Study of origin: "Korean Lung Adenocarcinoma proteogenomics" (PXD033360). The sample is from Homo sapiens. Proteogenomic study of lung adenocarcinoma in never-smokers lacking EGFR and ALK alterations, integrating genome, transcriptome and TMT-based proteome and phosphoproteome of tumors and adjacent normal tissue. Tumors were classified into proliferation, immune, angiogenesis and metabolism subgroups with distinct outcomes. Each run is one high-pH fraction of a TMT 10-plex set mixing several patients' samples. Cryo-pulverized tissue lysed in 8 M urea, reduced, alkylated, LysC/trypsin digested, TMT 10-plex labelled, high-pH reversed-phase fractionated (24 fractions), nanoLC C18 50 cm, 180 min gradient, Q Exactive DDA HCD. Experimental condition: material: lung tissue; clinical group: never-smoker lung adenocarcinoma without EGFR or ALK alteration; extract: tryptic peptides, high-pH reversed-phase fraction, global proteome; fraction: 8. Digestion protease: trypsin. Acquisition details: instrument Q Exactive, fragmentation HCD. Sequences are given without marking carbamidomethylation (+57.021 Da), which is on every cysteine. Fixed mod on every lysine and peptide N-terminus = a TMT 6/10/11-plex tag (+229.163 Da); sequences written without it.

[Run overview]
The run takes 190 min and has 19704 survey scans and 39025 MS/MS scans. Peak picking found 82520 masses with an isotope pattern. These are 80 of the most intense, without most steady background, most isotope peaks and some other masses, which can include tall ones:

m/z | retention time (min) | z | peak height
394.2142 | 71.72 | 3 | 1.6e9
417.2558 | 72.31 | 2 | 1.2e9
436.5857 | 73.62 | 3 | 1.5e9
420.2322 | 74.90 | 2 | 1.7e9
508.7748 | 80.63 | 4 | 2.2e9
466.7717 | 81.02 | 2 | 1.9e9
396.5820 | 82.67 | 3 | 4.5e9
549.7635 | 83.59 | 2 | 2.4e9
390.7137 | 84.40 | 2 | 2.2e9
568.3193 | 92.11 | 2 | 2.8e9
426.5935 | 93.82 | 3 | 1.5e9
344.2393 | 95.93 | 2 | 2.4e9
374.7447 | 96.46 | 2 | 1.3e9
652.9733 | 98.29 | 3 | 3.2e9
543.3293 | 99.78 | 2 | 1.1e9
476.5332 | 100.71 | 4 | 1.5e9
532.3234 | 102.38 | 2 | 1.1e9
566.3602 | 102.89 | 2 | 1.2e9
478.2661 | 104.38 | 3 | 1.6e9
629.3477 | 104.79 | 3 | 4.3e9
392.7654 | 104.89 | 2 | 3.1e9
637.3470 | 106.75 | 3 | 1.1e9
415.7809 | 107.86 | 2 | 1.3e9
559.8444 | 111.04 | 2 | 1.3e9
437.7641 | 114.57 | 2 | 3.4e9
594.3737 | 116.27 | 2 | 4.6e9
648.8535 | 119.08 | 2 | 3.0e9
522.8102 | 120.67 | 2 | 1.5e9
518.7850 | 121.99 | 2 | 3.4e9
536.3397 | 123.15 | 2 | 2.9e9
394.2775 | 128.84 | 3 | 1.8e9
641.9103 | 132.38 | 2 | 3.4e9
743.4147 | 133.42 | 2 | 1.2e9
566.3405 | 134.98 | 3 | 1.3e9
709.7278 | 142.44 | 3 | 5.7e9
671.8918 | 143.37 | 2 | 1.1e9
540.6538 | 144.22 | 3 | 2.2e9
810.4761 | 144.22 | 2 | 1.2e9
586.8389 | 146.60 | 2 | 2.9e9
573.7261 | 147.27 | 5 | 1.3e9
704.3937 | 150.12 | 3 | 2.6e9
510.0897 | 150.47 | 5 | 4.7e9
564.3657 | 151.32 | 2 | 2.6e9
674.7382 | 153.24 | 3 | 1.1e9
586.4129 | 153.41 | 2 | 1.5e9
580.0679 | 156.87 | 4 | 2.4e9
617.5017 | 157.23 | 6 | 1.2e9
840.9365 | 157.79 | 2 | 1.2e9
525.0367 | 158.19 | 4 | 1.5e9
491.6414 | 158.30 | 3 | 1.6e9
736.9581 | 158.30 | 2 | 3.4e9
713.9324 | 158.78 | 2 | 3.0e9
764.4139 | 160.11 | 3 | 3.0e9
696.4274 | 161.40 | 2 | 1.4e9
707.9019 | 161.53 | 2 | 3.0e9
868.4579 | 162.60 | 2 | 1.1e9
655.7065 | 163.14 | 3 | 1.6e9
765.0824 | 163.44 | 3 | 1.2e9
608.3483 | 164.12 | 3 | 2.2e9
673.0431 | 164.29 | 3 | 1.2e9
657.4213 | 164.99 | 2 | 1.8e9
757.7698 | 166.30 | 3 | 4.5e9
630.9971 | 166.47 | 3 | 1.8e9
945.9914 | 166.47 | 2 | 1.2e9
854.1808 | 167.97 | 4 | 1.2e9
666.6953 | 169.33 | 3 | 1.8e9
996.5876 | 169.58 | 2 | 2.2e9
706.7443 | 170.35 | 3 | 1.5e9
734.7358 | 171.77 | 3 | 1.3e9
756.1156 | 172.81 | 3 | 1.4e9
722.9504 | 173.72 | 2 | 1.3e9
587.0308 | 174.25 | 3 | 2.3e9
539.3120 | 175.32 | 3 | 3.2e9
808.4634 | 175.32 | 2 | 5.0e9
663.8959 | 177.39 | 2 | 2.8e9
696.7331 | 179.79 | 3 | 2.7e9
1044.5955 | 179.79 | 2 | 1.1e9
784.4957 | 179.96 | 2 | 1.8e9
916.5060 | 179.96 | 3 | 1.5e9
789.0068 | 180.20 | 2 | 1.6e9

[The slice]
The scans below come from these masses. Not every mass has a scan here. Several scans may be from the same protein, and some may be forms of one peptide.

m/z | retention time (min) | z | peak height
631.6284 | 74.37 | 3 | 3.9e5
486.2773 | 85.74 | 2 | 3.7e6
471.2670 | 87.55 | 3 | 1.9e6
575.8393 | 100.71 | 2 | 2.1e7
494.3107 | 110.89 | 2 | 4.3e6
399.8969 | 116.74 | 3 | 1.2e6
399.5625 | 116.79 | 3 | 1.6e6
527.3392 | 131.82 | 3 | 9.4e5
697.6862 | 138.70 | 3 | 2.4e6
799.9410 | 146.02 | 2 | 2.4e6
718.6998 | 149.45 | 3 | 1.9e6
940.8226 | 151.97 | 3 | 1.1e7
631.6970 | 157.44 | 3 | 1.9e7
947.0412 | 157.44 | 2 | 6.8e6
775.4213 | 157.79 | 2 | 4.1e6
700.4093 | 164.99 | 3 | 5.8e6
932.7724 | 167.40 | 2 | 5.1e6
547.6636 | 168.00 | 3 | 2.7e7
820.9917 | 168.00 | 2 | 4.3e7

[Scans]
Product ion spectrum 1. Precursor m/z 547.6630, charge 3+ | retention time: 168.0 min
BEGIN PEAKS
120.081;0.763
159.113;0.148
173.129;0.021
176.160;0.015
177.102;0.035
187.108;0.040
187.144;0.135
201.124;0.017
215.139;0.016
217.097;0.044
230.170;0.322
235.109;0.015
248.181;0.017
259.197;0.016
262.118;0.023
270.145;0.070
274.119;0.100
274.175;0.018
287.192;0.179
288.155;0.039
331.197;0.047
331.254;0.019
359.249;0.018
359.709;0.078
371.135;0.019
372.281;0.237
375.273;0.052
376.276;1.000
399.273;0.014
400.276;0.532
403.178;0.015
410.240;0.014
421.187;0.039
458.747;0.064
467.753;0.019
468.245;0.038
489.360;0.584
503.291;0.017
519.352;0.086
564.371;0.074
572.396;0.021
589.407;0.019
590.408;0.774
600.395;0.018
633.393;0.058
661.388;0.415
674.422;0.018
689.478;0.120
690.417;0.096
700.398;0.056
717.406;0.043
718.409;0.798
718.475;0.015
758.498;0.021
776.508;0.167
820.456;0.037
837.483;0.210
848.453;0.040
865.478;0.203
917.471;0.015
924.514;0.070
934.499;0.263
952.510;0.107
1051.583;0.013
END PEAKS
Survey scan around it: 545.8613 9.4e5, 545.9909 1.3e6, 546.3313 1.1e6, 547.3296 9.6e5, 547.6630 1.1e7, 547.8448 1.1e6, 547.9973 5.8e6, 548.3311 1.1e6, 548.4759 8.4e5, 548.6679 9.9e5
Peak assignments: y1 +K 376.28, y2 +L 489.36, y3 +T 590.41, y4 +V 689.48, y5 +S 776.51, b1 +G 287.19, b2 +I 400.28, b4 +FN 661.39, b5 +G 718.41, b6 +F 865.48, b7 +S 952.51, b8 +V 1051.58, y1-NH3 359.25, y3-H2O 572.40, y5-H2O 758.50, b5-H2O 700.40, b6-NH3 848.45, b7-H2O 934.50, a1 259.20, a2 372.28, a3 519.35, a4 633.39, a5 690.42, a6 837.48, a7 924.51, internal SV-CO 159.11, internal VT-CO 173.13, internal SV 187.11, internal TL-CO 187.14, internal VT 201.12, internal TL 215.14, internal FS-H2O 217.10, internal FS 235.11, internal FN 262.12, internal SVT-H2O 270.15, internal SVT 288.16, imm F 120.08, tag ion 230.17
Peptide: GIFNGFSVTLK
Conf.: 99%
Protein: Solute carrier family 25 member 3 (SLC25A3, Q00325)

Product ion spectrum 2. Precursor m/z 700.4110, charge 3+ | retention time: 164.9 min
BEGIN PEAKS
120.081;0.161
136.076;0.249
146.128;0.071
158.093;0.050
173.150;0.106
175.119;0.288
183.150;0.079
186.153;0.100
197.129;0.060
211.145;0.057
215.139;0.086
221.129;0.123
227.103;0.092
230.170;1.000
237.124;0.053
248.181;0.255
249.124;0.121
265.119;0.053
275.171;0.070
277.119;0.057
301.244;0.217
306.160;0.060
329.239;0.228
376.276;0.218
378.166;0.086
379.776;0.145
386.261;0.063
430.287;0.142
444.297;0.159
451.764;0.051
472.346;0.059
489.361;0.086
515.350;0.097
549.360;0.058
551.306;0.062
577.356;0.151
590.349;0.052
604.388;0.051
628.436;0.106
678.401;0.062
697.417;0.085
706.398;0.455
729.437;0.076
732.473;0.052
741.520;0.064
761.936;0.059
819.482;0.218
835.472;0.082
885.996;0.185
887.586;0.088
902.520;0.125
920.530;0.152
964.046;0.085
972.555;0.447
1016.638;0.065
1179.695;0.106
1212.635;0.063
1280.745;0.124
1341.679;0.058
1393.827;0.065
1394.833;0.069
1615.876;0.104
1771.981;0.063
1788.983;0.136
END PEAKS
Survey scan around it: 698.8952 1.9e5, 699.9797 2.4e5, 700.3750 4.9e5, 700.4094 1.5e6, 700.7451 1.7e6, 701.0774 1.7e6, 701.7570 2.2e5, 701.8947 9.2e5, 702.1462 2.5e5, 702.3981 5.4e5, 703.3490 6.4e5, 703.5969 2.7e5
Peak assignments: y1 +R 175.12, y4 2+ +LLK 379.78, y5 +E 887.59, y5 2+ 444.30, y6 +E 1016.64, y7 +Y 1179.70, y7 2+ 590.35, y8 +T 1280.75, y9 +L 1393.83, y9 2+ 697.42, y10 2+ +E 761.94, y11 2+ +F 835.47, y12 2+ +T 886.00, b1 +V 329.24, b2 +T 430.29, b3 +F 577.36, b4 +E 706.40, b5 +L 819.48, b6 +T 920.53, b8 +YE 1212.64, b9 +E 1341.68, y1-NH3 158.09, y2-NH3 515.35, y3-NH3 628.44, y4-NH3 741.52, b6-H2O 902.52, a1 301.24, a3 549.36, a4 678.40, internal LT-H2O 197.13, internal LT 215.14, internal TF-CO 221.13, internal TY-CO 237.12, internal TF 249.12, internal TY 265.12, internal FE 277.12, internal TFE 378.17, imm F 120.08, imm Y 136.08, tag ion 230.17, y9 isotope 1394.83
Peptide: VTFELTYEELLKR
Conf.: 99%
Protein: Inter-alpha-trypsin inhibitor heavy chain H3 (ITIH3, Q06033)

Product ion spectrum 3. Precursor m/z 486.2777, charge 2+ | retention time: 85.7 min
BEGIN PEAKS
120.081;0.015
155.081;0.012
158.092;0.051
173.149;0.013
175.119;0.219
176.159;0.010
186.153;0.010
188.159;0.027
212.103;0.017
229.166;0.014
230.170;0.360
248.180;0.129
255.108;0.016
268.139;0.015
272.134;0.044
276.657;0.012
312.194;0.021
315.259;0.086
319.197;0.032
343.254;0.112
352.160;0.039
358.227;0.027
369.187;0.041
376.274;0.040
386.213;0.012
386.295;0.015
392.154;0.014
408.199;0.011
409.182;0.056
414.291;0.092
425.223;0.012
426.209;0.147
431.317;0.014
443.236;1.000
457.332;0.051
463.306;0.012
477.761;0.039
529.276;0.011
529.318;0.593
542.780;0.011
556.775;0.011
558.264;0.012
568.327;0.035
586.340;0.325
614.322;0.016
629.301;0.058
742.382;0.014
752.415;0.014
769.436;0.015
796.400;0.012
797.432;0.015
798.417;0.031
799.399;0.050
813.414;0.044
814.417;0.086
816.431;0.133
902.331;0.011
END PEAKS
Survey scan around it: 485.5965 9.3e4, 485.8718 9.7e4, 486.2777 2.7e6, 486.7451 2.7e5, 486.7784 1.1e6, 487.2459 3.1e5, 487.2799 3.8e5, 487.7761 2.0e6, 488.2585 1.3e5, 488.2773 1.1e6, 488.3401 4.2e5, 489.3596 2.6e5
Peak assignments: y1 +R 175.12, y3 +PN 386.21, y4 +G 443.24, y5 +D 558.26, y6 +A 629.30, b1 +L 343.25, b2 +A 414.29, b3 +D 529.32, b4 +G 586.34, b6 +PN 797.43, y1-NH3 158.09, y2-NH3 272.13, y3-NH3 369.19, y4-H2O 425.22, y4-NH3 426.21, b4-H2O 568.33, a1 315.26, a2 386.30, a6 769.44, p-NH3 2+ 477.76, internal GP 155.08, internal PN 212.10, tag ion 230.17
Peptide: LADGPNR
Conf.: 99%
Protein: Soluble scavenger receptor cysteine-rich domain-containing protein SSC5D (SSC5D, A1L4H1)

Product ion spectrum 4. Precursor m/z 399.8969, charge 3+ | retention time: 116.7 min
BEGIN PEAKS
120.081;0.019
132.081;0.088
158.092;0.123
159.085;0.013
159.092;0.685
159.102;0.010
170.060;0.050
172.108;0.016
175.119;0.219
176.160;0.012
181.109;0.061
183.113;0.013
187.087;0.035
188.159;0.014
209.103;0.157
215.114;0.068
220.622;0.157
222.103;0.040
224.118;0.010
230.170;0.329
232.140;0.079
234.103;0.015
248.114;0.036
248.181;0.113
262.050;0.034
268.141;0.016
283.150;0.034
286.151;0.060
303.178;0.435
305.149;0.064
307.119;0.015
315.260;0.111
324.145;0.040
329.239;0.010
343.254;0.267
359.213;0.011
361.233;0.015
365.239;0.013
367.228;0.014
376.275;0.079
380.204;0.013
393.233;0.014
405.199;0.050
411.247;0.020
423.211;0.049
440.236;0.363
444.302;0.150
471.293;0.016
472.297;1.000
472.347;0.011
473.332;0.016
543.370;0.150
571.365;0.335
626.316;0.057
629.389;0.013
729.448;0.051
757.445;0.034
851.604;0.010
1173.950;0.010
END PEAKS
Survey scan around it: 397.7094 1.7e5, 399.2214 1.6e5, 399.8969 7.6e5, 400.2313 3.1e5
Peak assignments: y1 +R 175.12, y2 +G 232.14, y3 +A 303.18, y4 +H 440.24, y4 2+ 220.62, y5 +W 626.32, b1 +L 343.25, b2 +E 472.30, b3 +V 571.37, b4 +W 757.45, y1-NH3 158.09, y2-NH3 215.11, y3-NH3 286.15, y4-NH3 423.21, y5-NH3 2+ 305.15, a1 315.26, a2 444.30, a3 543.37, a4 729.45, internal HA-CO 181.11, internal HA 209.10, internal WH 324.15, imm W 159.09, tag ion 230.17
Peptide: LEVWHAGR with an M+1 precursor
Conf.: 99%
Protein: Soluble scavenger receptor cysteine-rich domain-containing protein SSC5D (SSC5D, A1L4H1)

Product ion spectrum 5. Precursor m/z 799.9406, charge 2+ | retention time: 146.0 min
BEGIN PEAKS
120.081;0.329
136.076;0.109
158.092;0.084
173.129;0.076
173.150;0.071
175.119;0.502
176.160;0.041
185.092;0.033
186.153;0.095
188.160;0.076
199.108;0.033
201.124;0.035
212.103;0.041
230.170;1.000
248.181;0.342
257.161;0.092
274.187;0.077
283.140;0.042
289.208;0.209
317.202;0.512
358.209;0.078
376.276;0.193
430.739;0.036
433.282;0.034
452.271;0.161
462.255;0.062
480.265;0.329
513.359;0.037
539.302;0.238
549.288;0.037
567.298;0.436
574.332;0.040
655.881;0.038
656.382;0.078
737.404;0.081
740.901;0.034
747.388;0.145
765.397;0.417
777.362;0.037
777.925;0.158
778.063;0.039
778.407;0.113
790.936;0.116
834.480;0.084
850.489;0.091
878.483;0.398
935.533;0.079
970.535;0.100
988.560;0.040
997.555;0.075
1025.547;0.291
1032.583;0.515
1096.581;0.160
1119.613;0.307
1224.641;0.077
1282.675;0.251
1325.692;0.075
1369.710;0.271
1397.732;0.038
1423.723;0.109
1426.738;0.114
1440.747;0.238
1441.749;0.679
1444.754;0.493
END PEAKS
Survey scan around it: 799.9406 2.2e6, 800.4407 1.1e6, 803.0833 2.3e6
Peak assignments: y1 +R 175.12, y2 +V 274.19, y5 +AQT 574.33, y7 +LF 834.48, y8 +T 935.53, y9 +P 1032.58, y10 +S 1119.61, y11 +Y 1282.68, b1 +S 317.20, b2 +Y 480.27, b3 +S 567.30, b5 +PT 765.40, b6 +L 878.48, b7 +F 1025.55, b8 +A 1096.58, b9 +Q 1224.64, b10 +T 1325.69, y1-NH3 158.09, y2-NH3 257.16, y3-NH3 358.21, b2-H2O 462.26, b3-H2O 549.29, b5-H2O 747.39, a1 289.21, a2 452.27, a3 539.30, a5 737.40, a6 850.49, a7 997.56, p-H2O 2+ 790.94, internal TV-CO 173.13, internal SP 185.09, internal PT 199.11, internal TV 201.12, imm F 120.08, imm Y 136.08, tag ion 230.17
Peptide: SYSPTLFAQTVR
Conf.: 99%
Protein: Ubiquitin conjugation factor E4 A (UBE4A, Q14139)

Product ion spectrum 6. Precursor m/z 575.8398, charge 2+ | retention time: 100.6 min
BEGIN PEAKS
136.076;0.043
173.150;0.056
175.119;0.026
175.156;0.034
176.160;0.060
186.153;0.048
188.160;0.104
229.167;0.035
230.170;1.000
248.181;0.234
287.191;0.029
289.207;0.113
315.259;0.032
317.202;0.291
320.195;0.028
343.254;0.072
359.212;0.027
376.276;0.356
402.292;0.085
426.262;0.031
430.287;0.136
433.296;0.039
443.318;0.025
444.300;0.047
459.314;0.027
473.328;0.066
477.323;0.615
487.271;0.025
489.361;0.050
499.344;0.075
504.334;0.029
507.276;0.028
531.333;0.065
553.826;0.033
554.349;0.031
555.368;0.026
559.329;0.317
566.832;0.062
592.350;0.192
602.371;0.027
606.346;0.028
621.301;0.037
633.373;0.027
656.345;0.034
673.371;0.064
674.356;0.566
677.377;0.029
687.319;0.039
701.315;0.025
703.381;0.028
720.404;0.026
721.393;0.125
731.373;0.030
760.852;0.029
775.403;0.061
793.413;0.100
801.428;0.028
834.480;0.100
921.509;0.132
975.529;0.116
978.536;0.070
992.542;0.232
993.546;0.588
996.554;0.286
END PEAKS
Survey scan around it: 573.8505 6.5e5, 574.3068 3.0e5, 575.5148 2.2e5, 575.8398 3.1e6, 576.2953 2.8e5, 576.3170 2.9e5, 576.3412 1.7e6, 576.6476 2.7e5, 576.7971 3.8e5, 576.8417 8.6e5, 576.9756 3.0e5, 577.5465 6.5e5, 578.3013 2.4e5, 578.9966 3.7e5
Peak assignments: -
Peptide: none found

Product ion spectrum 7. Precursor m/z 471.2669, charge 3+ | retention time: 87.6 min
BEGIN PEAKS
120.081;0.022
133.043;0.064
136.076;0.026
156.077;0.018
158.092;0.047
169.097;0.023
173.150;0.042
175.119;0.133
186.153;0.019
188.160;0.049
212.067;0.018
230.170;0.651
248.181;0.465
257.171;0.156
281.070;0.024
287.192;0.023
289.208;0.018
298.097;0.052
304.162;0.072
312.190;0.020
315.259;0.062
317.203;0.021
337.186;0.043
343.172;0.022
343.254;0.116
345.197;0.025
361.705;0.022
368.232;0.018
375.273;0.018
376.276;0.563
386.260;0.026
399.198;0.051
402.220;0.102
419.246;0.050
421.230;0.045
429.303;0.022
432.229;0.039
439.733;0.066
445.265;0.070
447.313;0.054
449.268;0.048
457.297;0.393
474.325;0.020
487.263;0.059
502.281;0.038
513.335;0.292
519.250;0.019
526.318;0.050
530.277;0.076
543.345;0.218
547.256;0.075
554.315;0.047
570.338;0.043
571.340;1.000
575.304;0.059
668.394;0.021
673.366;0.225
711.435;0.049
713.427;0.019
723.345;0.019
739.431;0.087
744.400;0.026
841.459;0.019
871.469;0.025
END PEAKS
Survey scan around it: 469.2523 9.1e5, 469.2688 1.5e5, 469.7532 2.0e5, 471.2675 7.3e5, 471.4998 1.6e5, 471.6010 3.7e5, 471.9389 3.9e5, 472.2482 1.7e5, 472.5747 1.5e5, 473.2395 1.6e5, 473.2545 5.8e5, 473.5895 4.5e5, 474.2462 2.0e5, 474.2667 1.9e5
Peak assignments: y1 +K 376.28, y2 +H 513.34, y2 2+ 257.17, y3 +C 673.37, y3 2+ 337.19, y4 +A 744.40, y5 +P 841.46, y5 2+ 421.23, b1 +I 343.25, b2 +N 457.30, b3 +N 571.34, b4 +P 668.39, b5 +A 739.43, b3-NH3 554.32, a1 315.26, a2 429.30, a3 543.35, a5 711.44, internal PA 169.10, internal CH 298.10, imm C(cam) 133.04, tag ion 230.17
Peptide: INNPACHK
Conf.: 99%
Protein: Putative ATP-dependent RNA helicase DHX57 (DHX57, Q6P158)

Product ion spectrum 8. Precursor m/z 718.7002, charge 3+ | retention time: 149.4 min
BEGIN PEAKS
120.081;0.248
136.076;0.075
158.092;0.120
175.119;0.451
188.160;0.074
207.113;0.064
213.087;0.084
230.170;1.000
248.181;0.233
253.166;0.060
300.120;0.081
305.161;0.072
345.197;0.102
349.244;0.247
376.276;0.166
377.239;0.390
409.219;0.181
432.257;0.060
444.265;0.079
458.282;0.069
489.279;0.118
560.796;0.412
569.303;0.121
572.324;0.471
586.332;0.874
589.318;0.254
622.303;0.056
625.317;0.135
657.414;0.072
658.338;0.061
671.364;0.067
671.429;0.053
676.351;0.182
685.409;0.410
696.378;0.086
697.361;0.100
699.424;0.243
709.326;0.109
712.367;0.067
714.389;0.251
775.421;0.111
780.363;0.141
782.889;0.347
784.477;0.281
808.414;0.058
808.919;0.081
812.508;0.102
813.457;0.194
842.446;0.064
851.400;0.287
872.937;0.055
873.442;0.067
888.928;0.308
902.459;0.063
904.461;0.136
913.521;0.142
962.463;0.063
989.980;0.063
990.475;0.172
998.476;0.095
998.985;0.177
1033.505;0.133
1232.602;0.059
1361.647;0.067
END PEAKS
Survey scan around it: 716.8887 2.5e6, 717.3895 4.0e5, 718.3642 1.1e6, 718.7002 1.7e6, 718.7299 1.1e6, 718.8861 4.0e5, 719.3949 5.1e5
Peak assignments: y1 +R 175.12, y3 +SF 409.22, y6 +GNE 709.33, y7 +A 780.36, y8 +A 851.40, y10 2+ +LR 560.80, y11 2+ +E 625.32, y14 2+ +SVE 782.89, y16 2+ +PD 888.93, b1 +F 377.24, b3 +PD 589.32, b4 +S 676.35, b5 +V 775.42, b6 +E 904.46, b7 +E 1033.51, b13 2+ 808.41, b14 2+ +E 872.94, b16 2+ +SF 989.98, y1-NH3 158.09, y2-NH3 305.16, y9-NH3 990.48, y11-NH3 1232.60, y12-NH3 1361.65, b4-H2O 658.34, a1 349.24, p-H2O 3+ 712.37, internal PD 213.09, internal PDS 300.12, imm F 120.08, tag ion 230.17, b13 2+ isotope 808.92, b14 2+ isotope 873.44
Peptide: FPDSVEELRAAGNESFR with an M+1 precursor
Conf.: 99%
Protein: Mitochondrial import receptor subunit TOM34 (TOMM34, Q15785)

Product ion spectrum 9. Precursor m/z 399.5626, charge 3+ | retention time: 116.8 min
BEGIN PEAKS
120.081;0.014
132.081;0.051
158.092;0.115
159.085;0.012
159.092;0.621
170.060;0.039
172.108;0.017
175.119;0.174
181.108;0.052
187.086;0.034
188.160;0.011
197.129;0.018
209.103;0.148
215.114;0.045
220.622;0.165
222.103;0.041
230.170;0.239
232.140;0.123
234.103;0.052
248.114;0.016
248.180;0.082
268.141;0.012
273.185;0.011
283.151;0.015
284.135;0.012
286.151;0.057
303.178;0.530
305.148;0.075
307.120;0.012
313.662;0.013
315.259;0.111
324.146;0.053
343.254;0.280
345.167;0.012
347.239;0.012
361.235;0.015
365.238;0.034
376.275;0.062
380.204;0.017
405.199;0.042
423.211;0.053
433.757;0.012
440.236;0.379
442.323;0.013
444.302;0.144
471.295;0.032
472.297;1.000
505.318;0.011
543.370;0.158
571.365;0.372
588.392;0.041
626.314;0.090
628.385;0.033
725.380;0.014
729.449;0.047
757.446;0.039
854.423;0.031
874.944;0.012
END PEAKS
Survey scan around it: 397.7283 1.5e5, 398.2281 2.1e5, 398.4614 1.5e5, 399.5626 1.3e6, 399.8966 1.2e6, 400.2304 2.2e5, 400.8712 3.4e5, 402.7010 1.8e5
Peak assignments: y1 +R 175.12, y2 +G 232.14, y3 +A 303.18, y4 +H 440.24, y4 2+ 220.62, y5 +W 626.31, y5 2+ 313.66, y6 +V 725.38, y7 +E 854.42, b1 +L 343.25, b2 +E 472.30, b3 +V 571.37, b4 +W 757.45, y1-NH3 158.09, y2-NH3 215.11, y3-NH3 286.15, y4-NH3 423.21, y5-NH3 2+ 305.15, a1 315.26, a2 444.30, a3 543.37, a4 729.45, internal HA-CO 181.11, internal HA 209.10, internal WH 324.15, imm W 159.09, tag ion 230.17
Peptide: LEVWHAGR
Conf.: 99%
Protein: Soluble scavenger receptor cysteine-rich domain-containing protein SSC5D (SSC5D, A1L4H1)

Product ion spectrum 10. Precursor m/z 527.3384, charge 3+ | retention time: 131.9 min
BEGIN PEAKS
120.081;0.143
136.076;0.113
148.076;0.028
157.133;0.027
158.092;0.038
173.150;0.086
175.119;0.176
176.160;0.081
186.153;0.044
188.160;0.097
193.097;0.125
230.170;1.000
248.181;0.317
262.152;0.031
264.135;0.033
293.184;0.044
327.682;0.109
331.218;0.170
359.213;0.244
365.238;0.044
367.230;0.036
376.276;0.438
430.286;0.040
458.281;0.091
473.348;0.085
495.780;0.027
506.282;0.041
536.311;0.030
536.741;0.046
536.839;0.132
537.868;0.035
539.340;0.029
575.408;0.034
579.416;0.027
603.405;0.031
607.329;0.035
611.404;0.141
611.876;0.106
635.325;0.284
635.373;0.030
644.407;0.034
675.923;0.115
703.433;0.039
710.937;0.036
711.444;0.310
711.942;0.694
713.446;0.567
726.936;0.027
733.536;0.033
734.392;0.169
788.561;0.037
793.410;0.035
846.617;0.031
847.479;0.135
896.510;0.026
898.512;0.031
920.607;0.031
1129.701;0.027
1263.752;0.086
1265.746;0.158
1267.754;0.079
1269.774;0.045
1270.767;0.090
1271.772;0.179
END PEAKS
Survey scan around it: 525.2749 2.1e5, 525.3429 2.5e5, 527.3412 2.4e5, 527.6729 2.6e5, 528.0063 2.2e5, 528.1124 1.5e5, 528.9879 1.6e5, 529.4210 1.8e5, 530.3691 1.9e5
Peak assignments: y1 +K 376.28, y2 +K 733.54, y3 +L 846.62, y4 2+ +V 473.35, y5 2+ +E 537.87, y6 2+ +F 611.40, b1 +E 359.21, b2 +F 506.28, b3 +E 635.33, b4 +V 734.39, b5 +L 847.48, a1 331.22, a3 607.33, imm F 120.08, tag ion 230.17
Peptide: EFEVLKK
Conf.: 95%
Protein: Serine/threonine-protein kinase TBK1 (TBK1, Q9UHD2)

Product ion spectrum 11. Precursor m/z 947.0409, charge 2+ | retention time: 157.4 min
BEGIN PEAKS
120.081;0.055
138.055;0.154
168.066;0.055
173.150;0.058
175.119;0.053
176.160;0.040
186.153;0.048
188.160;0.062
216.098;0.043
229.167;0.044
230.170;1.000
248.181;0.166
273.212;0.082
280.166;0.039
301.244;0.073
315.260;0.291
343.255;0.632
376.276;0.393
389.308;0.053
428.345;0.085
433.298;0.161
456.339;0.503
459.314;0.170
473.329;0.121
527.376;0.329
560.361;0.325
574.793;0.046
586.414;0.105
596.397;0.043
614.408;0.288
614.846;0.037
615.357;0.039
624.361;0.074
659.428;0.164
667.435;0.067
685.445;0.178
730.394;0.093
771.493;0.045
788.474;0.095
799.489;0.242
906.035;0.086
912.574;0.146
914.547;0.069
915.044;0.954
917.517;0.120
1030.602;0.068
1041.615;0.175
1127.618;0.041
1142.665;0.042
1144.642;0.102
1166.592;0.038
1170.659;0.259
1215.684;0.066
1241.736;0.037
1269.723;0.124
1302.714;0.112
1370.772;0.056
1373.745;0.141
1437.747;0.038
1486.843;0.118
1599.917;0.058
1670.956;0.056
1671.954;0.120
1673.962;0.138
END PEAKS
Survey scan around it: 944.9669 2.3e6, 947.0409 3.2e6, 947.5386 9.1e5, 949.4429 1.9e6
Peak assignments: y1 +K 376.28, y3 +TM[Oxidation] 624.36, y11 1437.75, b1 +L 343.26, b2 +L 456.34, b3 +A 527.38, b4 +S 614.41, b5 +A 685.45, b6 +N 799.49, b7 +L 912.57, b8 +E 1041.62, b9 +E 1170.66, b10 +V 1269.72, b11 +T 1370.77, y2-CH4SO 459.31, y3-CH4SO 560.36, y4-CH4SO 659.43, y5-CH4SO 788.47, y6-CH4SO 917.52, y7-CH4SO 1030.60, y8-CH4SO 1144.64, y9-CH4SO 1215.68, y10-CH4SO 1302.71, y11-CH4SO 1373.75, b4-H2O 596.40, b5-H2O 667.44, a1 315.26, a2 428.35, a4 586.41, a6 771.49, a9 1142.67, a10 1241.74, p-CH4SO 2+ 915.04, tag ion 230.17
Peptide: LLASANLEEVTM[Oxidation]K
Conf.: 99%
Protein: Protein DEK (DEK, P35659)

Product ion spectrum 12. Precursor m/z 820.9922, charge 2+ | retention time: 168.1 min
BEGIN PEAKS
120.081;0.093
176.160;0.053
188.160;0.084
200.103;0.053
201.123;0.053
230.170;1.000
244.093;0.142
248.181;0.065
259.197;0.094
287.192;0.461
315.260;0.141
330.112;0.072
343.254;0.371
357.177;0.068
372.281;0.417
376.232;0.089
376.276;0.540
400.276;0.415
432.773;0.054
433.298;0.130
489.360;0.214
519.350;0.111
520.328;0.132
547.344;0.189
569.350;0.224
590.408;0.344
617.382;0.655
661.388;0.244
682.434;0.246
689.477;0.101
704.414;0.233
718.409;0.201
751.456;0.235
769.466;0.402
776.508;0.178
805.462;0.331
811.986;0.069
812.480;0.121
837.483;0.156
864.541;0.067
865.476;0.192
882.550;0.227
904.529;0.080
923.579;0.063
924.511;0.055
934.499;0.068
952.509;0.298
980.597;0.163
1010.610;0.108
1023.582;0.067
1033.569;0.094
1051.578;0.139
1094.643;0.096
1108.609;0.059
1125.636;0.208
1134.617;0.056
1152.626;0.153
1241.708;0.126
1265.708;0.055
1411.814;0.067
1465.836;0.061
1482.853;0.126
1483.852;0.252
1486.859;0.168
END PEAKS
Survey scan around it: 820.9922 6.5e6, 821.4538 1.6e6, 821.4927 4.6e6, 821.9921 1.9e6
The same neutral mass as scan 1, in a different charge state and at about the same time. The peaks in common include that scan's b6, b7, b8, y1, y2, y3, y4 and y5.
Peak assignments: y1 +K 376.28, y2 +L 489.36, y3 +T 590.41, y4 +V 689.48, y5 +S 776.51, y6 +F 923.58, y7 +G 980.60, y8 +N 1094.64, y9 +F 1241.71, b1 +G 287.19, b2 +I 400.28, b3 +F 547.34, b4 +N 661.39, b5 +G 718.41, b6 +F 865.48, b7 +S 952.51, b8 +V 1051.58, b9 +T 1152.63, b10 +L 1265.71, b7-H2O 934.50, b8-H2O 1033.57, b9-H2O 1134.62, a1 259.20, a2 372.28, a3 519.35, a6 837.48, a7 924.51, a8 1023.58, p-H2O 2+ 811.99, p-NH3 2+ 812.48, internal VT 201.12, imm F 120.08, tag ion 230.17
Peptide: GIFNGFSVTLK
Conf.: 99%
Protein: Solute carrier family 25 member 3 (SLC25A3, Q00325)
Probable co-eluting peptide: IPEISIQDMTAQVTSPSGK/3 at m/z 820.79, with y2 433.30, y3 520.33, b3 569.35, y4 617.38, b4 682.43, y5 704.41, b5 769.47, y6 805.46, b6 882.55, y7 904.53, b7 1010.61, b8 1125.64

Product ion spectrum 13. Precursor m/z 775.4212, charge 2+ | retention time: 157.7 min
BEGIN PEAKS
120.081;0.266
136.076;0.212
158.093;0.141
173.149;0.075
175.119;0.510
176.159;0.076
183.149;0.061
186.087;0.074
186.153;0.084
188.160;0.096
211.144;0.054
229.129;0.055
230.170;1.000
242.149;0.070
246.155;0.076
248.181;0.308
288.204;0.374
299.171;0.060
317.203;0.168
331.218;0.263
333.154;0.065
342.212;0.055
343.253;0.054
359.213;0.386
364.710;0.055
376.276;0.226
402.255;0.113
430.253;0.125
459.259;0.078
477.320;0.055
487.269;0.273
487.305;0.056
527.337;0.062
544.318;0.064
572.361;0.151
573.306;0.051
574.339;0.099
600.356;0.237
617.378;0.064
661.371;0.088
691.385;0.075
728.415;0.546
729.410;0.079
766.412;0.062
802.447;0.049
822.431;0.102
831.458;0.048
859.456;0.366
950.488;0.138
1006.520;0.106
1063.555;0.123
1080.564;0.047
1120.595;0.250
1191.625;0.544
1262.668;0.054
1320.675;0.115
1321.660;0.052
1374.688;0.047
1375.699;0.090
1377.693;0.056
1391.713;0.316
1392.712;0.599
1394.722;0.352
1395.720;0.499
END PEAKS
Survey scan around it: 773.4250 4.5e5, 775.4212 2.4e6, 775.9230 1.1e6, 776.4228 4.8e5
Peak assignments: y1 +R 175.12, y2 +A 246.16, y4 +QL 487.31, y5 +G 544.32, y6 +F 691.39, y7 +M 822.43, y8 +Q 950.49, y10 +GL 1120.60, b1 +E 359.21, b2 +A 430.25, b3 +G 487.27, b4 +L 600.36, b5 +Q 728.42, b6 +M 859.46, b7 +F 1006.52, b8 +G 1063.56, b9 +Q 1191.63, b11 +LA 1375.70, y1-NH3 158.09, y2-NH3 229.13, y3-NH3 342.21, a1 331.22, a2 402.26, a4 572.36, a6 831.46, p-H2O 2+ 766.41, internal GQ 186.09, internal LQ 242.15, internal GLQ 299.17, internal FGQ 333.15, imm F 120.08, tag ion 230.17
Peptide: EAGLQMFGQLAR
Conf.: 99%
Protein: Ubiquitin conjugation factor E4 A (UBE4A, Q14139)

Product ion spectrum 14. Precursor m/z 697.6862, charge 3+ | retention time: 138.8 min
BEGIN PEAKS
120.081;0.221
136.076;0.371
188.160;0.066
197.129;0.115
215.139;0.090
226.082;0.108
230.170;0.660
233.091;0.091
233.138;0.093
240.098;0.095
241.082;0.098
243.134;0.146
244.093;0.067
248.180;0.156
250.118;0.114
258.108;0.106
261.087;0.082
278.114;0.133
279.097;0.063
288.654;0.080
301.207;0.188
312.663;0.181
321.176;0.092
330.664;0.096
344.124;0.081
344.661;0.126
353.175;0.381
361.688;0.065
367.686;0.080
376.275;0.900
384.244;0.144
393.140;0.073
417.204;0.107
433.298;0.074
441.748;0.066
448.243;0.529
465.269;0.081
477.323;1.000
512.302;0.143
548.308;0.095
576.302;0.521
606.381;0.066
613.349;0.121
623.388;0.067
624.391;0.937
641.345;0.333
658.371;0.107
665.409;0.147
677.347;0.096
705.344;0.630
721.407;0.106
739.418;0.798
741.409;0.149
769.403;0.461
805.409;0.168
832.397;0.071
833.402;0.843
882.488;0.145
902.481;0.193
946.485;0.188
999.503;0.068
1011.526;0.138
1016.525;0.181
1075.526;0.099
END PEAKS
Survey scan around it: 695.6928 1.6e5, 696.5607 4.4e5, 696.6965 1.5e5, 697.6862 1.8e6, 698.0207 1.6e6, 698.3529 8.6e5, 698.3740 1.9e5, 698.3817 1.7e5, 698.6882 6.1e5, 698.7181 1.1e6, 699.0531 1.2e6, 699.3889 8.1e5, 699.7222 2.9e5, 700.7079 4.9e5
Peak assignments: y1 +K 376.28, y2 +T 477.32, y3 +F 624.39, y4 +D 739.42, y5 +Y 902.48, y6 +N 1016.53, b1 +A 301.21, b2 +M[Oxidation] 448.24, b3 +Q 576.30, b4 +E 705.34, b5 +Q 833.40, b6 +L 946.49, b7 +E 1075.53, y3-H2O 606.38, y4-H2O 721.41, y6-NH3 999.50, b2-CH4SO 384.24, b3-CH4SO 512.30, b4-CH4SO 641.35, b5-CH4SO 769.40, b6-CH4SO 882.49, b7-CH4SO 1011.53, a3 548.31, a4 677.35, a5 805.41, internal LE-CO 215.14, internal EN-H2O 226.08, internal QE-H2O 240.10, internal LE 243.13, internal EN 244.09, internal NY-CO 250.12, internal QE 258.11, internal NY 278.11, internal YD 279.10, internal NYD 393.14, imm F 120.08, imm Y 136.08, tag ion 230.17
Peptide: AM[Oxidation]QEQLENYDFTK
Conf.: 99%
Protein: EH domain-containing protein 4 (EHD4, Q9H223)

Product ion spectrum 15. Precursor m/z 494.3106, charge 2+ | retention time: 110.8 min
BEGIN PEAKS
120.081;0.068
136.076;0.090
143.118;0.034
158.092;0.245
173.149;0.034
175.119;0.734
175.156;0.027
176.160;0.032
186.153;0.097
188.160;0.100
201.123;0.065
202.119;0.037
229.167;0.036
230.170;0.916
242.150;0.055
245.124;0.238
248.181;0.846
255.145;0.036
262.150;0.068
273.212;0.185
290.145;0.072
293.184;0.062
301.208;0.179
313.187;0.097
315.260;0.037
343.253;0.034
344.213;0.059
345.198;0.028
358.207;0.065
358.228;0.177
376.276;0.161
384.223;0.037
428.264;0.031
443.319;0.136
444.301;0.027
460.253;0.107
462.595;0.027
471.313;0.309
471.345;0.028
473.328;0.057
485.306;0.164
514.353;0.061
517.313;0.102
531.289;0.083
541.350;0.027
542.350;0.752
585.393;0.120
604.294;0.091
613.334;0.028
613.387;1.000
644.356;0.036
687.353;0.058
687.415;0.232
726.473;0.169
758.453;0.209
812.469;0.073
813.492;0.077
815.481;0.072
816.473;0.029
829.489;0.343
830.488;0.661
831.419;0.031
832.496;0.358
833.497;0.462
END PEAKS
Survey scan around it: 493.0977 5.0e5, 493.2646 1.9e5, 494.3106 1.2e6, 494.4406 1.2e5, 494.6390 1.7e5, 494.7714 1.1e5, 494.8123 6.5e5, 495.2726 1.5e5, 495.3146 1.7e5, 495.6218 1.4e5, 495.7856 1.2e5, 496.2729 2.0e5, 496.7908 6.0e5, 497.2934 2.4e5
Peak assignments: y1 +R 175.12, y2 +S 262.15, y5 +AAI 517.31, y7 +GL 687.42, y7 2+ 344.21, b1 +A 301.21, b2 +G 358.23, b3 +L 471.31, b4 +A 542.35, b5 +A 613.39, b6 +I 726.47, y1-NH3 158.09, y2-NH3 245.12, y3-NH3 358.21, y4-H2O 428.26, a1 273.21, a3 443.32, a4 514.35, a5 585.39, p-H2O 2+ 485.31, internal IS 201.12, internal GLA 242.15, internal GLAA 313.19, tag ion 230.17
Peptide: AGLAAISR
Conf.: 99%
Protein: AN1-type zinc finger protein 2B (ZFAND2B, Q8WV99)

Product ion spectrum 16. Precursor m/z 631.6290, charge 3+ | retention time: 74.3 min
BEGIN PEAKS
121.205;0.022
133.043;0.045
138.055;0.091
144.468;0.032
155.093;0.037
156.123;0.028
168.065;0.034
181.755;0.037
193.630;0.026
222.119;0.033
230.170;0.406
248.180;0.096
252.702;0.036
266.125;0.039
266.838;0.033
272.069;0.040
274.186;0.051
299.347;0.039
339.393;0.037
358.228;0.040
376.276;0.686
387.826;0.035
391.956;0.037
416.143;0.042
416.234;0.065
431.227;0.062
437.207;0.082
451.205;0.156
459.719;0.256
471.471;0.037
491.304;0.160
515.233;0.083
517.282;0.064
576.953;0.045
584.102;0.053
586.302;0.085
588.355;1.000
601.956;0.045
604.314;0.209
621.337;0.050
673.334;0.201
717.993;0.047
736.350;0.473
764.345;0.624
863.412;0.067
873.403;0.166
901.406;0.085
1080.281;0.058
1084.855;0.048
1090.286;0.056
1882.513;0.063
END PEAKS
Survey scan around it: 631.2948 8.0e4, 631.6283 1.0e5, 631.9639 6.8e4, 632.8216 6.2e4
Peak assignments: y1 +K 376.28, y2 +D 491.30, y3 +P 588.36, y5 +CD 863.41, b2 +GE 416.23, b3 +T 517.28, b4 +S 604.31, b5 +C 764.35, b6 +H 901.41, b6 2+ 451.21, b7 2+ +Q 515.23, b4-H2O 586.30, a5 736.35, a6 873.40, internal HQ 266.13, imm C(cam) 133.04, tag ion 230.17
Peptide: GETSCHQCDPDK with an M+1 precursor
Conf.: 99%
Protein: Endosome/lysosome-associated apoptosis and autophagy regulator 1 (ELAPOR1, Q6UXG2)

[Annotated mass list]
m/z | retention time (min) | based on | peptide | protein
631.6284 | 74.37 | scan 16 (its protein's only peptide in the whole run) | GETSCHQCDPDK with an M+1 precursor | ELAPOR1 (rests on one peptide)
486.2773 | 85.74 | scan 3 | LADGPNR | SSC5D
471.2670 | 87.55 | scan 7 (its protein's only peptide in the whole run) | INNPACHK | DHX57 (rests on one peptide)
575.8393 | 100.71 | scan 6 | no label | -
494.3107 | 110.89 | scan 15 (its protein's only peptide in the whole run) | AGLAAISR | ZFAND2B (rests on one peptide)
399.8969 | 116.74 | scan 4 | LEVWHAGR with an M+1 precursor | SSC5D
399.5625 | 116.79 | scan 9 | LEVWHAGR | SSC5D
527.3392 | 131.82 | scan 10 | EFEVLKK | TBK1
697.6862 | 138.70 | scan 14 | AM[Oxidation]QEQLENYDFTK | EHD4
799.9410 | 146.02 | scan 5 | SYSPTLFAQTVR | UBE4A
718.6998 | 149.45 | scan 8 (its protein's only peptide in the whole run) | FPDSVEELRAAGNESFR with an M+1 precursor | TOMM34 (rests on one peptide)
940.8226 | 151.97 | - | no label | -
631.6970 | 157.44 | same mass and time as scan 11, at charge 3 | LLASANLEEVTM[Oxidation]K | DEK
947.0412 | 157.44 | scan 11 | LLASANLEEVTM[Oxidation]K | DEK
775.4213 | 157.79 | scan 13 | EAGLQMFGQLAR | UBE4A
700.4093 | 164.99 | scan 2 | VTFELTYEELLKR | ITIH3
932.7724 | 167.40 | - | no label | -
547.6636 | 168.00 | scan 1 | GIFNGFSVTLK | SLC25A3
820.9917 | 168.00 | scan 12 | GIFNGFSVTLK | SLC25A3

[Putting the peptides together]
- Scans 3, 4 and 9: 2 peptides of Soluble scavenger receptor cysteine-rich domain-containing protein SSC5D (SSC5D, A1L4H1). These scans cover residues 774-780 and 785-792 of its 1573 residues.
- Scans 5 and 13: 2 peptides of Ubiquitin conjugation factor E4 A (UBE4A, Q14139). These scans cover residues 833-844 and 938-949 of its 1066 residues.